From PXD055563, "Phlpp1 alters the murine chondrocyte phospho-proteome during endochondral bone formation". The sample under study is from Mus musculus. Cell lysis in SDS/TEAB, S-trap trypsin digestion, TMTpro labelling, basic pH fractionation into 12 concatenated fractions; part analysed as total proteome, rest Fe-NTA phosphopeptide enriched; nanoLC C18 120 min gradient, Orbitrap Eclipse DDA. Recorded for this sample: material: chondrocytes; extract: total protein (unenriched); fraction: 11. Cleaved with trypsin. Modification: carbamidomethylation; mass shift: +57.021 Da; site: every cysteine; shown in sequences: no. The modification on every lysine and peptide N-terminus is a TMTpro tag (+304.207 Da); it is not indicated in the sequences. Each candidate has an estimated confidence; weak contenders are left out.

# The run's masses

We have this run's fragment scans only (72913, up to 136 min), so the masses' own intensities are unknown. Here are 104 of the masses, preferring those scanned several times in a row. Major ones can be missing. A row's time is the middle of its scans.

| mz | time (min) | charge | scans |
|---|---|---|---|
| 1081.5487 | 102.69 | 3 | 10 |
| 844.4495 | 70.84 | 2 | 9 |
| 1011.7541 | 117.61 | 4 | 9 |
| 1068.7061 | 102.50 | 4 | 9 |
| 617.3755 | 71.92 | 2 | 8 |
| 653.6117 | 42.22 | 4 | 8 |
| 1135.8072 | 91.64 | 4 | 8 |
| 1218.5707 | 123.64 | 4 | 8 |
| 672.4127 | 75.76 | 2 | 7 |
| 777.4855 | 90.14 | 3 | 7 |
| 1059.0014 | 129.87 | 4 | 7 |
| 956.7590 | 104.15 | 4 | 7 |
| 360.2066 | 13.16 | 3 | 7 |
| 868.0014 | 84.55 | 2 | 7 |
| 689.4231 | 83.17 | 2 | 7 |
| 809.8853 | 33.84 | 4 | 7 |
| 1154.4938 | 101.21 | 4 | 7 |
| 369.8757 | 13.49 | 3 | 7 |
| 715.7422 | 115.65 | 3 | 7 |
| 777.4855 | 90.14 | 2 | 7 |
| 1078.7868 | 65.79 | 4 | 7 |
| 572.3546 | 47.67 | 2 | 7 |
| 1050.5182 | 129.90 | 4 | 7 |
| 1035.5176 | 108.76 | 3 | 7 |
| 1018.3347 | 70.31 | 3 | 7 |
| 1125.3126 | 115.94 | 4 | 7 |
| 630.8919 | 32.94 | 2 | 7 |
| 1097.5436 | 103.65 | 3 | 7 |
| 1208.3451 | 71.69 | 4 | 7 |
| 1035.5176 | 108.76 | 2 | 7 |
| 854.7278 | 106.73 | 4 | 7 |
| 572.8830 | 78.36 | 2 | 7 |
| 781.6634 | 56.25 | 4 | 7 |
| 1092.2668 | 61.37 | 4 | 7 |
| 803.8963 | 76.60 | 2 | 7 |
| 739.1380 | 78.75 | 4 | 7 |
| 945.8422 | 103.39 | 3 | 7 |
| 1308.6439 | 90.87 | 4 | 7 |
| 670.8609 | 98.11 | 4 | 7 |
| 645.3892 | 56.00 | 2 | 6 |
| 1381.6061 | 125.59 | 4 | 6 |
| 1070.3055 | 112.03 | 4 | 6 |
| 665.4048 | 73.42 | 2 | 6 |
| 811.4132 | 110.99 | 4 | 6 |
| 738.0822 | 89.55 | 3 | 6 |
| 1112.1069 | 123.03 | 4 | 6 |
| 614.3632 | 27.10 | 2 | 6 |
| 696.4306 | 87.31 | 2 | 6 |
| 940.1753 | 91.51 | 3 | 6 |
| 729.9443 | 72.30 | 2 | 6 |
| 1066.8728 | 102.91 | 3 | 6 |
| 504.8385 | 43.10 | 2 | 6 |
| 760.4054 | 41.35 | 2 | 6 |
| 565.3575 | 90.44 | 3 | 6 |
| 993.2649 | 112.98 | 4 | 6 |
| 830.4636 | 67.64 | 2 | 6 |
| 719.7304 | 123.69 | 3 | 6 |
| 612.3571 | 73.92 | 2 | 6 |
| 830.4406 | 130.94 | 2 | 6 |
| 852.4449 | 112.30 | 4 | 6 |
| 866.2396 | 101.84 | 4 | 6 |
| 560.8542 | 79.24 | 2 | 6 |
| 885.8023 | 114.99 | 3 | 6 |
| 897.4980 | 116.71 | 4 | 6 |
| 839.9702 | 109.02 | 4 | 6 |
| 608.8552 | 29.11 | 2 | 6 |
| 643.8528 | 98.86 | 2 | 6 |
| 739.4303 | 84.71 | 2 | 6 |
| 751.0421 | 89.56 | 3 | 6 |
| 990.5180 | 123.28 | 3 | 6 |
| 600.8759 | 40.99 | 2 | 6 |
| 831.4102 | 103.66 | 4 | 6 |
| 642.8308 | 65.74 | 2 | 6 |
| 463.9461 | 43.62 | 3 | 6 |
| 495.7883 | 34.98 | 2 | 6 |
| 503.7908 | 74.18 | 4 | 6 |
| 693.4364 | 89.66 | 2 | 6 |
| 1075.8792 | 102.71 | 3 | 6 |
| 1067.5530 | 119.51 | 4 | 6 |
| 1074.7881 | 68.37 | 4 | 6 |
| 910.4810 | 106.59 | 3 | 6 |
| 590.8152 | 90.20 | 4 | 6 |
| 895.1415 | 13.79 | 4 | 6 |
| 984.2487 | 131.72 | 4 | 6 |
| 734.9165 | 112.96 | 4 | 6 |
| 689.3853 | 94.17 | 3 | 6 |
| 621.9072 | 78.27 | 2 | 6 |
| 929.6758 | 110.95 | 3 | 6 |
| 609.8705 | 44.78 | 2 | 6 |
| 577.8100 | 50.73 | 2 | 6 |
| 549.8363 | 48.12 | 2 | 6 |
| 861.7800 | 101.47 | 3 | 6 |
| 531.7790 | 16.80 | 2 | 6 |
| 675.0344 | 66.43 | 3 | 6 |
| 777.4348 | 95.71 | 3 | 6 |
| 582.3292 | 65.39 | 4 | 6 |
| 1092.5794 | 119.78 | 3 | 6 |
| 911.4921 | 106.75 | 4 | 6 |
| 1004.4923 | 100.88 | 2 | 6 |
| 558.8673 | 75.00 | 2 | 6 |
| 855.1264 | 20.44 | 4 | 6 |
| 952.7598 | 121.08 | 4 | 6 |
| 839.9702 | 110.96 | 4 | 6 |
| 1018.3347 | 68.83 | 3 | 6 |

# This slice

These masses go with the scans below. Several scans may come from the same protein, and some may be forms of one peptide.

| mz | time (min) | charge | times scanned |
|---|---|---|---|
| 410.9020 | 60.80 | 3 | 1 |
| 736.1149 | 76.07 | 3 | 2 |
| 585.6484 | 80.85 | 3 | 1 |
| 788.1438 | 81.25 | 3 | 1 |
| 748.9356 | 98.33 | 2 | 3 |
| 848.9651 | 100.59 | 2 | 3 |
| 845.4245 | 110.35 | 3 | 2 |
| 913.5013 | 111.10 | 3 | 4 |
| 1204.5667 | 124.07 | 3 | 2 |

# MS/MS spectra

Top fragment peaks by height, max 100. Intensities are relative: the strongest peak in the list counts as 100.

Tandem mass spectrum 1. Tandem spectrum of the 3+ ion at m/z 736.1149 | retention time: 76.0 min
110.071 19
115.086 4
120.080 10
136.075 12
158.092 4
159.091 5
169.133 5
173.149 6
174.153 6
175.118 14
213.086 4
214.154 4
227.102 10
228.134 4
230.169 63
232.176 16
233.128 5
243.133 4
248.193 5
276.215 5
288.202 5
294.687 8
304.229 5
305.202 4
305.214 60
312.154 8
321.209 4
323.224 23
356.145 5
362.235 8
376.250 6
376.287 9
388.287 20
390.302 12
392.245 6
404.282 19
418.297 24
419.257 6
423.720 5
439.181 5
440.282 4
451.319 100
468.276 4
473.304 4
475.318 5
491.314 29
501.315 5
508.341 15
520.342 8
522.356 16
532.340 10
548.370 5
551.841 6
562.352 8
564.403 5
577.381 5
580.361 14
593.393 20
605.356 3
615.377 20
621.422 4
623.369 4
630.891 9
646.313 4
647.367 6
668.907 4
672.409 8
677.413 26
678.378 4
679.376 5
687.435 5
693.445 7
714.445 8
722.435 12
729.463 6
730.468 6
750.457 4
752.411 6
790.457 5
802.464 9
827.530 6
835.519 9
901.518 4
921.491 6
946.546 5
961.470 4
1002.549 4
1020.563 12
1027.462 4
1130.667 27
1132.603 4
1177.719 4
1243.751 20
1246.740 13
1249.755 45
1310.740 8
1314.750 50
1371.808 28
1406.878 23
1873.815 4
Ion assignments: 451.32 y1+; 522.36 y2+; 593.39 y3+; 722.44 y4+; 835.52 y5+; 501.32 b3++; 1130.67 b4+; 1243.75 b5+; 1371.81 b6+; 946.55 y6-NH3+; 136.08 imm. Y; 305.21 cleaved tag
Top hit: KYTELQLEAAK (very likely, 95%)

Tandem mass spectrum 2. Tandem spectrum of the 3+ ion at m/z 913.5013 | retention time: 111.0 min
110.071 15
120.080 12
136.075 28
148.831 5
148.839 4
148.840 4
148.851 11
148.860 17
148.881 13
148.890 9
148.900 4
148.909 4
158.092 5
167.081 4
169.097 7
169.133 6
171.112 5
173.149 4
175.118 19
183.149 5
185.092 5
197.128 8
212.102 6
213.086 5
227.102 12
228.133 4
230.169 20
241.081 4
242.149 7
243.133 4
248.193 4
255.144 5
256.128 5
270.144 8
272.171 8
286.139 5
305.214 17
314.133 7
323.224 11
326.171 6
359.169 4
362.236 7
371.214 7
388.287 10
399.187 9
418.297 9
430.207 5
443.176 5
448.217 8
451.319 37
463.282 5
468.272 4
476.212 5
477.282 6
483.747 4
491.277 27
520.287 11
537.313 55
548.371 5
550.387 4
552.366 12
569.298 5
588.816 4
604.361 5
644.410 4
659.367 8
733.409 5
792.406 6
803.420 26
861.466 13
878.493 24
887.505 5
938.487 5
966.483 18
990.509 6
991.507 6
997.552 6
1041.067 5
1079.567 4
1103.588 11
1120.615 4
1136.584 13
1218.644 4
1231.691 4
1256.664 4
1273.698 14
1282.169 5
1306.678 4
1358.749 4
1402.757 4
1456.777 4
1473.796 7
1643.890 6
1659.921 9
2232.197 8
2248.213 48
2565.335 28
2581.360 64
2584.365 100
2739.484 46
Ion assignments: 175.12 y1+; 272.17 y2+; 537.31 y5+; 878.49 y9+; 1120.62 y11+; 1659.92 y17+; 2248.21 y23+; 362.24 b1+; 491.28 b2+; 659.37 b4+; 803.42 b6+; 966.48 b7+; 1079.57 b8+; 1136.58 b9+; 158.09 y1-NH3+; 255.14 y2-NH3+; 520.29 y5-NH3+; 733.41 y7-NH3+; 861.47 y9-NH3+; 990.51 y10-NH3+; 1103.59 y11-NH3+; 1273.70 y13-NH3+; 463.28 a2+; 938.49 a7+; 242.15 int GLA; 256.13 int PAS; 476.21 int PASGY; 136.08 imm. Y; 305.21 cleaved tag; 991.51 y10-NH3+ isotope
Top hit: GEPASGYLGLAQGLLEGAGRPPAPR (near certain, 99%)

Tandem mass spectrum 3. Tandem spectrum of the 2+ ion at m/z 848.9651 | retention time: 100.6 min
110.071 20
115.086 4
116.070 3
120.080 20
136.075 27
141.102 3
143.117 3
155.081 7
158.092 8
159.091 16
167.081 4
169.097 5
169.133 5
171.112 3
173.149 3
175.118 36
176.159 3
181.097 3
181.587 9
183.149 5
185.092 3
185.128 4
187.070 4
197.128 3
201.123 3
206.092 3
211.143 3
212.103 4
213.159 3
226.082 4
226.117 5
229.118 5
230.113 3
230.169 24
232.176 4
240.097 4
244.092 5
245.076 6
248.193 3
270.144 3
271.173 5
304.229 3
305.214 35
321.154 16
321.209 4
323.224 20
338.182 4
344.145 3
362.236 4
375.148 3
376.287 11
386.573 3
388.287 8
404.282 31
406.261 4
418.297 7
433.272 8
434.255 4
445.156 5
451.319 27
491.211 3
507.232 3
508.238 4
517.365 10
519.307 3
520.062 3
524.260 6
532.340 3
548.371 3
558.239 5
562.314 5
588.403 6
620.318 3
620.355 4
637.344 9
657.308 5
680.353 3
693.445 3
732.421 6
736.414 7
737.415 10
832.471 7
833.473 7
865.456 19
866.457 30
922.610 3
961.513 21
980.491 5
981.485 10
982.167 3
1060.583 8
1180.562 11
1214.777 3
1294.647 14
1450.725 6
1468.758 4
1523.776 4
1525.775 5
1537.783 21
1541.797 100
Ion assignments: 175.12 y1+; 338.18 y2+; 524.26 y3+; 637.34 y4+; 736.41 y5+; 865.46 y6+; 1180.56 y9+; 404.28 b1+; 517.37 b2+; 588.40 b3+; 832.47 b5+; 961.51 b6+; 1060.58 b7+; 158.09 y1-NH3+; 321.15 y2-NH3+; 507.23 y3-NH3+; 620.32 y4-NH3+; 376.29 a1+; 344.15 int DEV; 445.16 int AEDE; 136.08 imm. Y; 159.09 imm. W; 305.21 cleaved tag; 833.47 b5+ isotope
Top hit: VIAEDEVLWYR (near certain, 99%)

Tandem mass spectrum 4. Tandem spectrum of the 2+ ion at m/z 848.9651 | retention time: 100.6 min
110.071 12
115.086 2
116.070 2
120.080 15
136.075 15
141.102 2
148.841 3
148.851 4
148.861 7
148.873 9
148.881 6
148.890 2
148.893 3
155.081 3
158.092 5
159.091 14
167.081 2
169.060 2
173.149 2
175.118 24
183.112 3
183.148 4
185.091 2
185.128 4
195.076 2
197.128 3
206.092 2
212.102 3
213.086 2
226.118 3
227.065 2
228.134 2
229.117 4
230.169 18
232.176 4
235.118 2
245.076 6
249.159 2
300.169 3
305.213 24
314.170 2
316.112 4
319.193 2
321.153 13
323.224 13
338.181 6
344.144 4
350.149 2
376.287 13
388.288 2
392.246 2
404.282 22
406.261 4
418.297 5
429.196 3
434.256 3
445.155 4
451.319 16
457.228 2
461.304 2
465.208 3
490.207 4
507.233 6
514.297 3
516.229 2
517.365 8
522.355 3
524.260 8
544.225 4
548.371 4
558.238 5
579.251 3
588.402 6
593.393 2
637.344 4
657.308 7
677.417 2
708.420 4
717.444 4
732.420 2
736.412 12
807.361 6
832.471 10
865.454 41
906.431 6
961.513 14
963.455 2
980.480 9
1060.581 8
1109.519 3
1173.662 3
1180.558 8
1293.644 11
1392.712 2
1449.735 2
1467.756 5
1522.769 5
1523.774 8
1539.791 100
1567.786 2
The same precursor as scan 3 and at about the same time. Shared peaks include scan 3's b7+, y1+, y2+, y3+, y4+, y5+, y6+ and y9+.
Ion assignments: 175.12 y1+; 338.18 y2+; 524.26 y3+; 637.34 y4+; 736.41 y5+; 865.45 y6+; 980.48 y7+; 1109.52 y8+; 1180.56 y9+; 1293.64 y10+; 404.28 b1+; 517.37 b2+; 588.40 b3+; 717.44 b4+; 832.47 b5+; 961.51 b6+; 1060.58 b7+; 1173.66 b8+; 158.09 y1-NH3+; 321.15 y2-NH3+; 507.23 y3-NH3+; 963.46 y7-NH3+; 376.29 a1+; 314.17 int IAE; 316.11 int AED; 344.14 int DEV; 429.20 int IAED; 445.16 int AEDE; 457.23 int DEVL; 136.08 imm. Y; 159.09 imm. W; 305.21 cleaved tag
Top hit: VIAEDEVLWYR (near certain, 99%)

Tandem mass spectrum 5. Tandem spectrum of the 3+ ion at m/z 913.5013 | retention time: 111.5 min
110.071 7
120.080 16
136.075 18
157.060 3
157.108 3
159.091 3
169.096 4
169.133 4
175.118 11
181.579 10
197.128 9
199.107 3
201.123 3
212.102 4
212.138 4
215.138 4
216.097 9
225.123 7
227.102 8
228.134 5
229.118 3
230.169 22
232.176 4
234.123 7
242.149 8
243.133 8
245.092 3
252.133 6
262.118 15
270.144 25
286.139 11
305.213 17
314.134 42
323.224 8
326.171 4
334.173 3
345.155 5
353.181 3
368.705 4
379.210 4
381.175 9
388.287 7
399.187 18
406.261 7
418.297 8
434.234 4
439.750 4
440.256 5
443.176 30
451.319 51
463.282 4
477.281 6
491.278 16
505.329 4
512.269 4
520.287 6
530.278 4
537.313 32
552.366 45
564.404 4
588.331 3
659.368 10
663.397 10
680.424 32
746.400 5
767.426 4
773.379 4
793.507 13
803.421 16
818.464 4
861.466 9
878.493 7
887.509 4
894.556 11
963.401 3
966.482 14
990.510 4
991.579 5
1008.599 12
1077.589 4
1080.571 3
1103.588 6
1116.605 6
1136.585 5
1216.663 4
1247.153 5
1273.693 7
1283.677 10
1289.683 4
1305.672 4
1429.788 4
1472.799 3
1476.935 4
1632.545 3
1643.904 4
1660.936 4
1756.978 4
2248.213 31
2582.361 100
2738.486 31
Same precursor as scan 2. The peaks in common include that scan's b4+, b6+, b7+, b9+, y1+, y5+, y9+ and y23+.
Ion assignments: 175.12 y1+; 440.26 y4+; 537.31 y5+; 878.49 y9+; 439.75 y9++; 2248.21 y23+; 491.28 b2+; 588.33 b3+; 659.37 b4+; 746.40 b5+; 803.42 b6+; 966.48 b7+; 1136.59 b9+; 157.11 y1-H2O+; 520.29 y5-NH3+; 861.47 y9-NH3+; 990.51 y10-NH3+; 1103.59 y11-NH3+; 1273.69 y13-NH3+; 1472.80 y15-NH3+; 463.28 a2+; 2738.49 parent+; 216.10 int ASG; 242.15 int GLA; 334.17 int GYL; 136.08 imm. Y; 305.21 cleaved tag
Top hit: GEPASGYLGLAQGLLEGAGRPPAPR (very likely, 90%)

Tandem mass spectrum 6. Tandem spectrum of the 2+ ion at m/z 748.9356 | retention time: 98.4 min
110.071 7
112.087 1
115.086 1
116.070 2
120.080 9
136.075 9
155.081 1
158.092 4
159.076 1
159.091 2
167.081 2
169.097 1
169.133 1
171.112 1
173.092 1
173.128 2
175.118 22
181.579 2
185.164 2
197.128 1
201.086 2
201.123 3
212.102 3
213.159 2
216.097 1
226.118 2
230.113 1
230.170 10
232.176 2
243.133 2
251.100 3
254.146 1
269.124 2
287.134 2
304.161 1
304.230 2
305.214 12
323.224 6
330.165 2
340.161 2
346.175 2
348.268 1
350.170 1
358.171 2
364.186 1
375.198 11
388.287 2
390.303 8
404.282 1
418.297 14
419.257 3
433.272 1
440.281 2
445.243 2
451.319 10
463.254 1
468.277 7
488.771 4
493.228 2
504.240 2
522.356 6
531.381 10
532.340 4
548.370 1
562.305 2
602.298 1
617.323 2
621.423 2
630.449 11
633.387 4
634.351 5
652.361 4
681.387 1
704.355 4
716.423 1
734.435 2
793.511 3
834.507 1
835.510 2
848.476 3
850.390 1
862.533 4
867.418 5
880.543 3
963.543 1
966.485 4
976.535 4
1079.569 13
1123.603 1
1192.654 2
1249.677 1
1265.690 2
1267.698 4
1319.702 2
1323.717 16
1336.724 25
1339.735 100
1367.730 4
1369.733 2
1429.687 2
Ion assignments: 175.12 y1+; 304.16 y2+; 375.20 y3+; 504.24 y4+; 617.32 y5+; 704.36 y6+; 867.42 y7+; 966.49 y8+; 1079.57 y9+; 418.30 b1+; 531.38 b2+; 630.45 b3+; 793.51 b4+; 880.54 b5+; 158.09 y1-NH3+; 287.13 y2-NH3+; 358.17 y3-NH3+; 850.39 y7-NH3+; 862.53 b5-H2O+; 390.30 a1+; 330.17 int SLE; 346.18 int YSL-H2O; 350.17 int VYS; 364.19 int YSL; 463.25 int LVYS; 493.23 int YSLE; 112.09 imm. R-NH3; 136.08 imm. Y; 305.21 cleaved tag
Top hit: ILVYSLEAER (near certain, 99%)

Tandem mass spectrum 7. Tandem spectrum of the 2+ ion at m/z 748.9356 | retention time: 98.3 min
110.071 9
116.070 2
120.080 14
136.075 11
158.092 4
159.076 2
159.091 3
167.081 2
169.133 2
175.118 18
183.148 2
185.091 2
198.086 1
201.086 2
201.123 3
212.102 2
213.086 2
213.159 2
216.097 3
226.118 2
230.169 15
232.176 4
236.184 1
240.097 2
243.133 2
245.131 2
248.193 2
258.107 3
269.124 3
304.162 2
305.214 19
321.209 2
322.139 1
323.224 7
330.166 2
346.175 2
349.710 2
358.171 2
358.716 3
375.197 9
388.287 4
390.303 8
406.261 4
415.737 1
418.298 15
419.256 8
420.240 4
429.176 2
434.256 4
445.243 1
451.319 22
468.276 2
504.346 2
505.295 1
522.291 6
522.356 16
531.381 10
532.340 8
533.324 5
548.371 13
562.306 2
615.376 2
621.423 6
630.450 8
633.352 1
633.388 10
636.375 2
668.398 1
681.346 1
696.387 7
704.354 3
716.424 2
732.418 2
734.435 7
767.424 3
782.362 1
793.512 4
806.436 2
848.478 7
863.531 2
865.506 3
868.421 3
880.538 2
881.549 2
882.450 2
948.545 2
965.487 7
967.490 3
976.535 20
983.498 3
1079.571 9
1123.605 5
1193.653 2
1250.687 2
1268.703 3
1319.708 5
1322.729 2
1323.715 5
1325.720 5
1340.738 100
Same precursor as scan 6 and at about the same time. The peaks in common include scan 6's b3+, b4+, b5+, y1+, y2+, y3+, y6+ and y9+.
Ion assignments: 175.12 y1+; 304.16 y2+; 375.20 y3+; 704.35 y6+; 1079.57 y9+; 418.30 b1+; 531.38 b2+; 630.45 b3+; 793.51 b4+; 880.54 b5+; 158.09 y1-NH3+; 358.17 y3-NH3+; 390.30 a1+; 136.08 imm. Y; 305.21 cleaved tag; 881.55 b5+ isotope
Top hit: ILVYSLEAER (near certain, 99%)

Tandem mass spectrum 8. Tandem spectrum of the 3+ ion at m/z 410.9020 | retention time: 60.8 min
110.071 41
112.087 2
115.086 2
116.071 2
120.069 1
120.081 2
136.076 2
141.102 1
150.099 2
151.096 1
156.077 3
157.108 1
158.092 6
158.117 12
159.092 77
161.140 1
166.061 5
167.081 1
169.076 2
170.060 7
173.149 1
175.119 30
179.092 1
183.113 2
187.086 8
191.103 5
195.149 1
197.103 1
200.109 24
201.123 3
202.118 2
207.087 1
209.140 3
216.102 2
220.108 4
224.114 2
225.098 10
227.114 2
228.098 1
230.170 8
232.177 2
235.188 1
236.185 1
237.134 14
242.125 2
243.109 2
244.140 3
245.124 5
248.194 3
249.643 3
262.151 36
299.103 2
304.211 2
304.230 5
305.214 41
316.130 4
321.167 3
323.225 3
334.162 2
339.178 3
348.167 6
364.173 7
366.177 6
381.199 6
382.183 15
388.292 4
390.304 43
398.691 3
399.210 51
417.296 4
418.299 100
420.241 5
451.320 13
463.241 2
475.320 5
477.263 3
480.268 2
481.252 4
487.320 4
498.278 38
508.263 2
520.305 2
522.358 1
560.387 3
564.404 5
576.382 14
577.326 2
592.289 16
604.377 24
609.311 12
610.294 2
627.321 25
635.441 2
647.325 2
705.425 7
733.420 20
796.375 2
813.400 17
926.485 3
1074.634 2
Ion assignments: 175.12 y1+; 262.15 y2+; 399.21 y3+; 200.11 y3++; 498.28 y4+; 249.64 y4++; 627.32 y5+; 813.40 y6+; 418.30 b1+; 604.38 b2+; 733.42 b3+; 157.11 y1-H2O+; 158.09 y1-NH3+; 244.14 y2-H2O+; 245.12 y2-NH3+; 381.20 y3-H2O+; 382.18 y3-NH3+; 191.10 y3-H2O++; 480.27 y4-H2O+; 481.25 y4-NH3+; 609.31 y5-H2O+; 610.29 y5-NH3+; 796.38 y6-NH3+; 398.69 y6-NH3++; 390.30 a1+; 576.38 a2+; 705.43 a3+; 197.10 int HS-CO; 207.09 int HS-H2O; 209.14 int VH-CO; 225.10 int HS; 237.13 int VH; 316.13 int WE; 348.17 int EVH-H2O; 366.18 int EVH; 110.07 imm. H; 112.09 imm. R-NH3; 159.09 imm. W; 305.21 cleaved tag
Top hit: LWEVHSR (near certain, 99%)

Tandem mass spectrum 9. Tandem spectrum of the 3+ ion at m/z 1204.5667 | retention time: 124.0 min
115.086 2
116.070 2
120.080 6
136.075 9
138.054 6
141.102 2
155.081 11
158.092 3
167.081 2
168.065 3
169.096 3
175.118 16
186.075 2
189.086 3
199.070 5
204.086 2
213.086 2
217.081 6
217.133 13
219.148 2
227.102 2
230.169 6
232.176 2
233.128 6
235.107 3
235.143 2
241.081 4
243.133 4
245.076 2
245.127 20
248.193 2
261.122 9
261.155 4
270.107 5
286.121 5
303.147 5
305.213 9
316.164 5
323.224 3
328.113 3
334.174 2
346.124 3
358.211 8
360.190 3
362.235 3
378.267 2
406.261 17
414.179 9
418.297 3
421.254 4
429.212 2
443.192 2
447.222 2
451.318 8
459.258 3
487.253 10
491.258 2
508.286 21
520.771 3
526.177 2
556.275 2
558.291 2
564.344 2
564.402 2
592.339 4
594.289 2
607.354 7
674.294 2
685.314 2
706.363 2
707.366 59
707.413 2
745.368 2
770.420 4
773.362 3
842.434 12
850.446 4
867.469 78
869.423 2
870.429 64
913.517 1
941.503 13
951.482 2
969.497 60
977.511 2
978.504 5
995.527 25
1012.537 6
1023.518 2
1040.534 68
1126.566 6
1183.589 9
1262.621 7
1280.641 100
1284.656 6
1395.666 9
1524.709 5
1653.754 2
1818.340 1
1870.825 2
Ion assignments: 175.12 y1+; 421.25 y3+; 508.29 y4+; 607.35 y5+; 770.42 y6+; 867.47 y7+; 995.53 y8+; 1126.57 y9+; 1183.59 y10+; 1280.64 y11+; 1395.67 y12+; 1524.71 y13+; 1653.75 y14+; 406.26 b1+; 592.34 b2+; 707.37 b3+; 870.43 b4+; 969.50 b5+; 1040.53 b6+; 1284.66 b8+; 158.09 y1-NH3+; 491.26 y4-NH3+; 850.45 y7-NH3+; 977.51 y8-H2O+; 978.50 y8-NH3+; 1262.62 y11-H2O+; 951.48 b5-H2O+; 378.27 a1+; 564.34 a2+; 842.43 a4+; 941.50 a5+; 1012.54 a6+; 141.10 int AP-CO; 155.08 int PG; 169.10 int AP; 189.09 int ES-CO; 199.07 int ES-H2O; 213.09 int DP; 217.08 int ES; 217.13 int PF-CO; 233.13 int PY-CO; 235.11 int SF; 243.13 int LE; 245.08 int ED; 245.13 int PF; 261.12 int PY; 270.11 int DPG; 286.12 int PGM; 316.16 int APF; 328.11 int ESE-H2O; 334.17 int YVA; 346.12 int ESE; 358.21 int PFL; 360.19 int PYV; 414.18 int PGMQ; 447.22 int PYVS; 487.25 int PFLE; 594.29 int PYVSF; 674.29 int PGMQPY; 120.08 imm. F; 136.08 imm. Y; 305.21 cleaved tag
Top hit: TWDYVAPFLESESEEEDPGMQPYVSFVR (near certain, 99%)

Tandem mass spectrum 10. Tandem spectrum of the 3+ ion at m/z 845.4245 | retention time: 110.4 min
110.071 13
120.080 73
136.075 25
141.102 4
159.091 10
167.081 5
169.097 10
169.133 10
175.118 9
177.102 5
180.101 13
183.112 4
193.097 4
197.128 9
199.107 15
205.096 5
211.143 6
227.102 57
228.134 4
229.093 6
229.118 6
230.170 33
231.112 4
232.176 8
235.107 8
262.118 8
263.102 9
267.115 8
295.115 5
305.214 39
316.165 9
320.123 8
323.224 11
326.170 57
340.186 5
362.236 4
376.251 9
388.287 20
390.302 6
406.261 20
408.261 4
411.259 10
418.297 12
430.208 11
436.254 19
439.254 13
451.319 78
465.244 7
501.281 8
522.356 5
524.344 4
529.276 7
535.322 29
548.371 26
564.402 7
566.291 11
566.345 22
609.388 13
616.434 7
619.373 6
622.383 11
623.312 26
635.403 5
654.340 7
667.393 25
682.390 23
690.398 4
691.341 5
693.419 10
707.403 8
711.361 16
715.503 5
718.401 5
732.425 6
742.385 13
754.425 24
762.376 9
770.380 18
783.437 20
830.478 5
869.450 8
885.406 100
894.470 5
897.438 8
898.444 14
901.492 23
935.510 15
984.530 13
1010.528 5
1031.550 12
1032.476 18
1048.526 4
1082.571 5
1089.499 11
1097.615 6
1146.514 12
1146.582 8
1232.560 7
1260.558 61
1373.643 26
Ion assignments: 451.32 y1+; 566.35 y2+; 667.39 y3+; 754.43 y4+; 901.49 y5+; 1048.53 y6+; 406.26 b1+; 566.29 b2+; 623.31 b3+; 770.38 b4+; 885.41 b5+; 1032.48 b6+; 1089.50 b7+; 1146.51 b8+; 1260.56 b9+; 1373.64 b10+; 984.53 y6-CH4SO+; 1097.62 y7-CH4SO+; 742.39 a4+; 1232.56 a9+; 229.09 int GGN; 262.12 int FGG; 320.12 int GFD; 120.08 imm. F; 305.21 cleaved tag
Top hit: TCGFDFGGNIIM[+15.9949]FSTDK (near certain, 99%)

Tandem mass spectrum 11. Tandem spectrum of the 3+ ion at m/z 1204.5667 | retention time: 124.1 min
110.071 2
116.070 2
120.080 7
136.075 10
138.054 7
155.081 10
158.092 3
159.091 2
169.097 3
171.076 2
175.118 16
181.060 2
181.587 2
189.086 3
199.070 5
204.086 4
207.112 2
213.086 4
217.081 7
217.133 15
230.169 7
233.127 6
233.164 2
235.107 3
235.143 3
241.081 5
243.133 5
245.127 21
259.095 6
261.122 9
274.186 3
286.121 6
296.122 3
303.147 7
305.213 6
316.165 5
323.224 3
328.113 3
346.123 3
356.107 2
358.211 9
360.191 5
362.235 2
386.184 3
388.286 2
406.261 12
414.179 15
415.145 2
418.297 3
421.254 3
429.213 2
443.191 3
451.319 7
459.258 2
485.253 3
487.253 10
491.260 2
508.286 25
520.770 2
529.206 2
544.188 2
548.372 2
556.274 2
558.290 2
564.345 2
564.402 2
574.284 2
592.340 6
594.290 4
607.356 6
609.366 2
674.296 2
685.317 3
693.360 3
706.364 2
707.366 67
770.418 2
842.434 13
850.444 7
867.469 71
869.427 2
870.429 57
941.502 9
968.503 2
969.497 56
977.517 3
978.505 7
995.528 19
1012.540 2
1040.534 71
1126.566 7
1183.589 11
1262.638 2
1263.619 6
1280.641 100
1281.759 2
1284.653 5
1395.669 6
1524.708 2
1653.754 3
Same precursor as scan 9 and at about the same time. The peaks in common include that scan's y7+, y8+, y9+, y10+, y11+, y12+, y13+ and y14+.
Ion assignments: 175.12 y1+; 274.19 y2+; 421.25 y3+; 508.29 y4+; 607.36 y5+; 770.42 y6+; 867.47 y7+; 995.53 y8+; 1126.57 y9+; 1183.59 y10+; 1280.64 y11+; 1395.67 y12+; 1524.71 y13+; 1653.75 y14+; 406.26 b1+; 592.34 b2+; 707.37 b3+; 870.43 b4+; 969.50 b5+; 1040.53 b6+; 1284.65 b8+; 158.09 y1-NH3+; 491.26 y4-NH3+; 850.44 y7-NH3+; 977.52 y8-H2O+; 978.51 y8-NH3+; 1262.64 y11-H2O+; 1263.62 y11-NH3+; 564.35 a2+; 842.43 a4+; 941.50 a5+; 1012.54 a6+; 155.08 int PG; 169.10 int AP; 189.09 int ES-CO; 199.07 int ES-H2O; 207.11 int SF-CO; 213.09 int DP; 217.08 int ES; 217.13 int PF-CO; 233.13 int PY-CO; 235.11 int SF; 243.13 int LE; 245.13 int PF; 261.12 int PY; 286.12 int PGM; 316.17 int APF; 328.11 int ESE-H2O; 346.12 int ESE; 358.21 int PFL; 360.19 int PYV; 414.18 int PGMQ; 487.25 int PFLE; 574.28 int PFLES; 594.29 int PYVSF; 674.30 int PGMQPY; 693.36 int PYVSFV; 120.08 imm. F; 136.08 imm. Y; 159.09 imm. W; 305.21 cleaved tag
Top hit: TWDYVAPFLESESEEEDPGMQPYVSFVR (near certain, 99%)

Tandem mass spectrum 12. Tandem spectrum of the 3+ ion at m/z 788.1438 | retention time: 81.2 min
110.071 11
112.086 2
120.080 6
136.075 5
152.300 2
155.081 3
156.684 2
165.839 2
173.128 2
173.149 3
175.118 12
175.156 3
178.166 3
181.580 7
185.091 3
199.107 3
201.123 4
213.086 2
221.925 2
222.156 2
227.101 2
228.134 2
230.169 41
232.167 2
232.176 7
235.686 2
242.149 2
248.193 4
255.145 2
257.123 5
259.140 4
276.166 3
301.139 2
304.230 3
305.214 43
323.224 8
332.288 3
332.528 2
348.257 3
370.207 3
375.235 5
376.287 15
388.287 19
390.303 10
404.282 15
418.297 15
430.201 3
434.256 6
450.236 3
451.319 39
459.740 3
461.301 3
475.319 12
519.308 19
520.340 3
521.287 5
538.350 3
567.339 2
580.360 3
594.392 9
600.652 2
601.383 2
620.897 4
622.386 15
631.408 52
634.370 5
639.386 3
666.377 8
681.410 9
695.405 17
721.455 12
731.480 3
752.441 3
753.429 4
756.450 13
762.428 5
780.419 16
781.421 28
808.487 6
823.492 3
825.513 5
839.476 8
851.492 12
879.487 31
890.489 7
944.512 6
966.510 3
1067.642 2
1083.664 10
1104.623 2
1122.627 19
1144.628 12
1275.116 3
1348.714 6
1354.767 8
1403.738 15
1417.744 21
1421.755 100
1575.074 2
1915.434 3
Ion assignments: 451.32 y1+; 580.36 y2+; 681.41 y3+; 752.44 y4+; 839.48 y5+; 1122.63 y8+; 418.30 b1+; 475.32 b2+; 622.39 b3+; 721.46 b4+; 808.49 b5+; 620.90 b6++; 1104.62 y8-H2O+; 390.30 a1+; 594.39 a3+; 120.08 imm. F; 305.21 cleaved tag
Top hit: LGFVSKPSVSATEK (near certain, 99%)

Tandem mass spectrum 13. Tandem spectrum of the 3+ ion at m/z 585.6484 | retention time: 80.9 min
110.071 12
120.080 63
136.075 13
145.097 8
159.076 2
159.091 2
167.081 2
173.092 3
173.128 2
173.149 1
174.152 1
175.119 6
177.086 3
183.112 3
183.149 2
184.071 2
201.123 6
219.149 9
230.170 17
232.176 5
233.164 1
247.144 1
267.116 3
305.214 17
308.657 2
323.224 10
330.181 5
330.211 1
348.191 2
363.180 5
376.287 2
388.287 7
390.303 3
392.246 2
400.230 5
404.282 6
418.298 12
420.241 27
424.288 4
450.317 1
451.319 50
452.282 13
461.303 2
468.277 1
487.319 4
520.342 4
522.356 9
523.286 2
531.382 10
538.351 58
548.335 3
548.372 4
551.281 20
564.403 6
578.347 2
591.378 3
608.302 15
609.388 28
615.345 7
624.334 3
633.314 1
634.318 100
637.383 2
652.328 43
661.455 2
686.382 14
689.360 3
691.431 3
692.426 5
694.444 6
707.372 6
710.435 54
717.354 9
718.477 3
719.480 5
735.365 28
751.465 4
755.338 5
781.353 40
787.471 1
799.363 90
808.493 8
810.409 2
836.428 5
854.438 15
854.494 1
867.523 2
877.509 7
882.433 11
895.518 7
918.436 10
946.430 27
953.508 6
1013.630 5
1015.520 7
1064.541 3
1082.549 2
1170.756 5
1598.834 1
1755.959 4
Ion assignments: 451.32 y1+; 538.35 y2+; 609.39 y3+; 710.44 y4+; 420.24 b1+; 551.28 b2+; 652.33 b3+; 799.36 b4+; 946.43 b5+; 520.34 y2-H2O+; 591.38 y3-H2O+; 692.43 y4-H2O+; 634.32 b3-H2O+; 735.37 b4-CH4SO+; 781.35 b4-H2O+; 882.43 b5-CH4SO+; 1082.55 b7-CH4SO+; 392.25 a1+; 523.29 a2+; 624.33 a3+; 918.44 a5+; 145.10 int TA-CO; 159.08 int AS; 173.09 int TA; 173.13 int VT-CO; 183.11 int VT-H2O; 201.12 int VT; 219.15 int FV-CO; 247.14 int FV; 330.18 int FVT-H2O; 348.19 int FVT; 120.08 imm. F; 305.21 cleaved tag
Top hit: DMTM[+15.9949]FVTASK (near certain, 99%)

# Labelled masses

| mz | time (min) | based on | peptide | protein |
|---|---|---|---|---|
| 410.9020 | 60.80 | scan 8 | LWEVHSR | Fbxw8 |
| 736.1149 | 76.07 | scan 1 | KYTELQLEAAK | Rbm26 |
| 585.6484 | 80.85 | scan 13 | DMTM[+15.9949]FVTASK | Eif3i |
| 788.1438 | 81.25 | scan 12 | LGFVSKPSVSATEK | Rbm26 |
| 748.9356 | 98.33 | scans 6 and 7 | ILVYSLEAER | Fbxw8 |
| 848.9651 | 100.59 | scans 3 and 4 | VIAEDEVLWYR | Fbxw8 |
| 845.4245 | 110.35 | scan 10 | TCGFDFGGNIIM[+15.9949]FSTDK | Eif3i |
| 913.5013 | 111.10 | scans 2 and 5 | GEPASGYLGLAQGLLEGAGRPPAPR | Fbxw8 |
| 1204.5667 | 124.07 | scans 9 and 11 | TWDYVAPFLESESEEEDPGMQPYVSFVR | Fbxw8 |

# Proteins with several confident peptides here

- Scans 1 and 12: 2 peptides of RNA-binding protein 26 (Rbm26, Q6NZN0). These scans cover residues 678-691 and 842-852 of its 1012 residues.
- Scans 2, 3, 4, 5, 6, 7, 8, 9 and 11: 5 peptides of F-box/WD repeat-containing protein 8 (Fbxw8, Q8BIA4). These scans cover residues 46-70, 148-158, 239-266, 414-423 and 508-514 of its 598 residues.
- Scans 10 and 13: 2 peptides of Eukaryotic translation initiation factor 3 subunit I (Eif3i, Q9QZD9). These scans cover residues 98-114 and 199-208 of its 325 residues.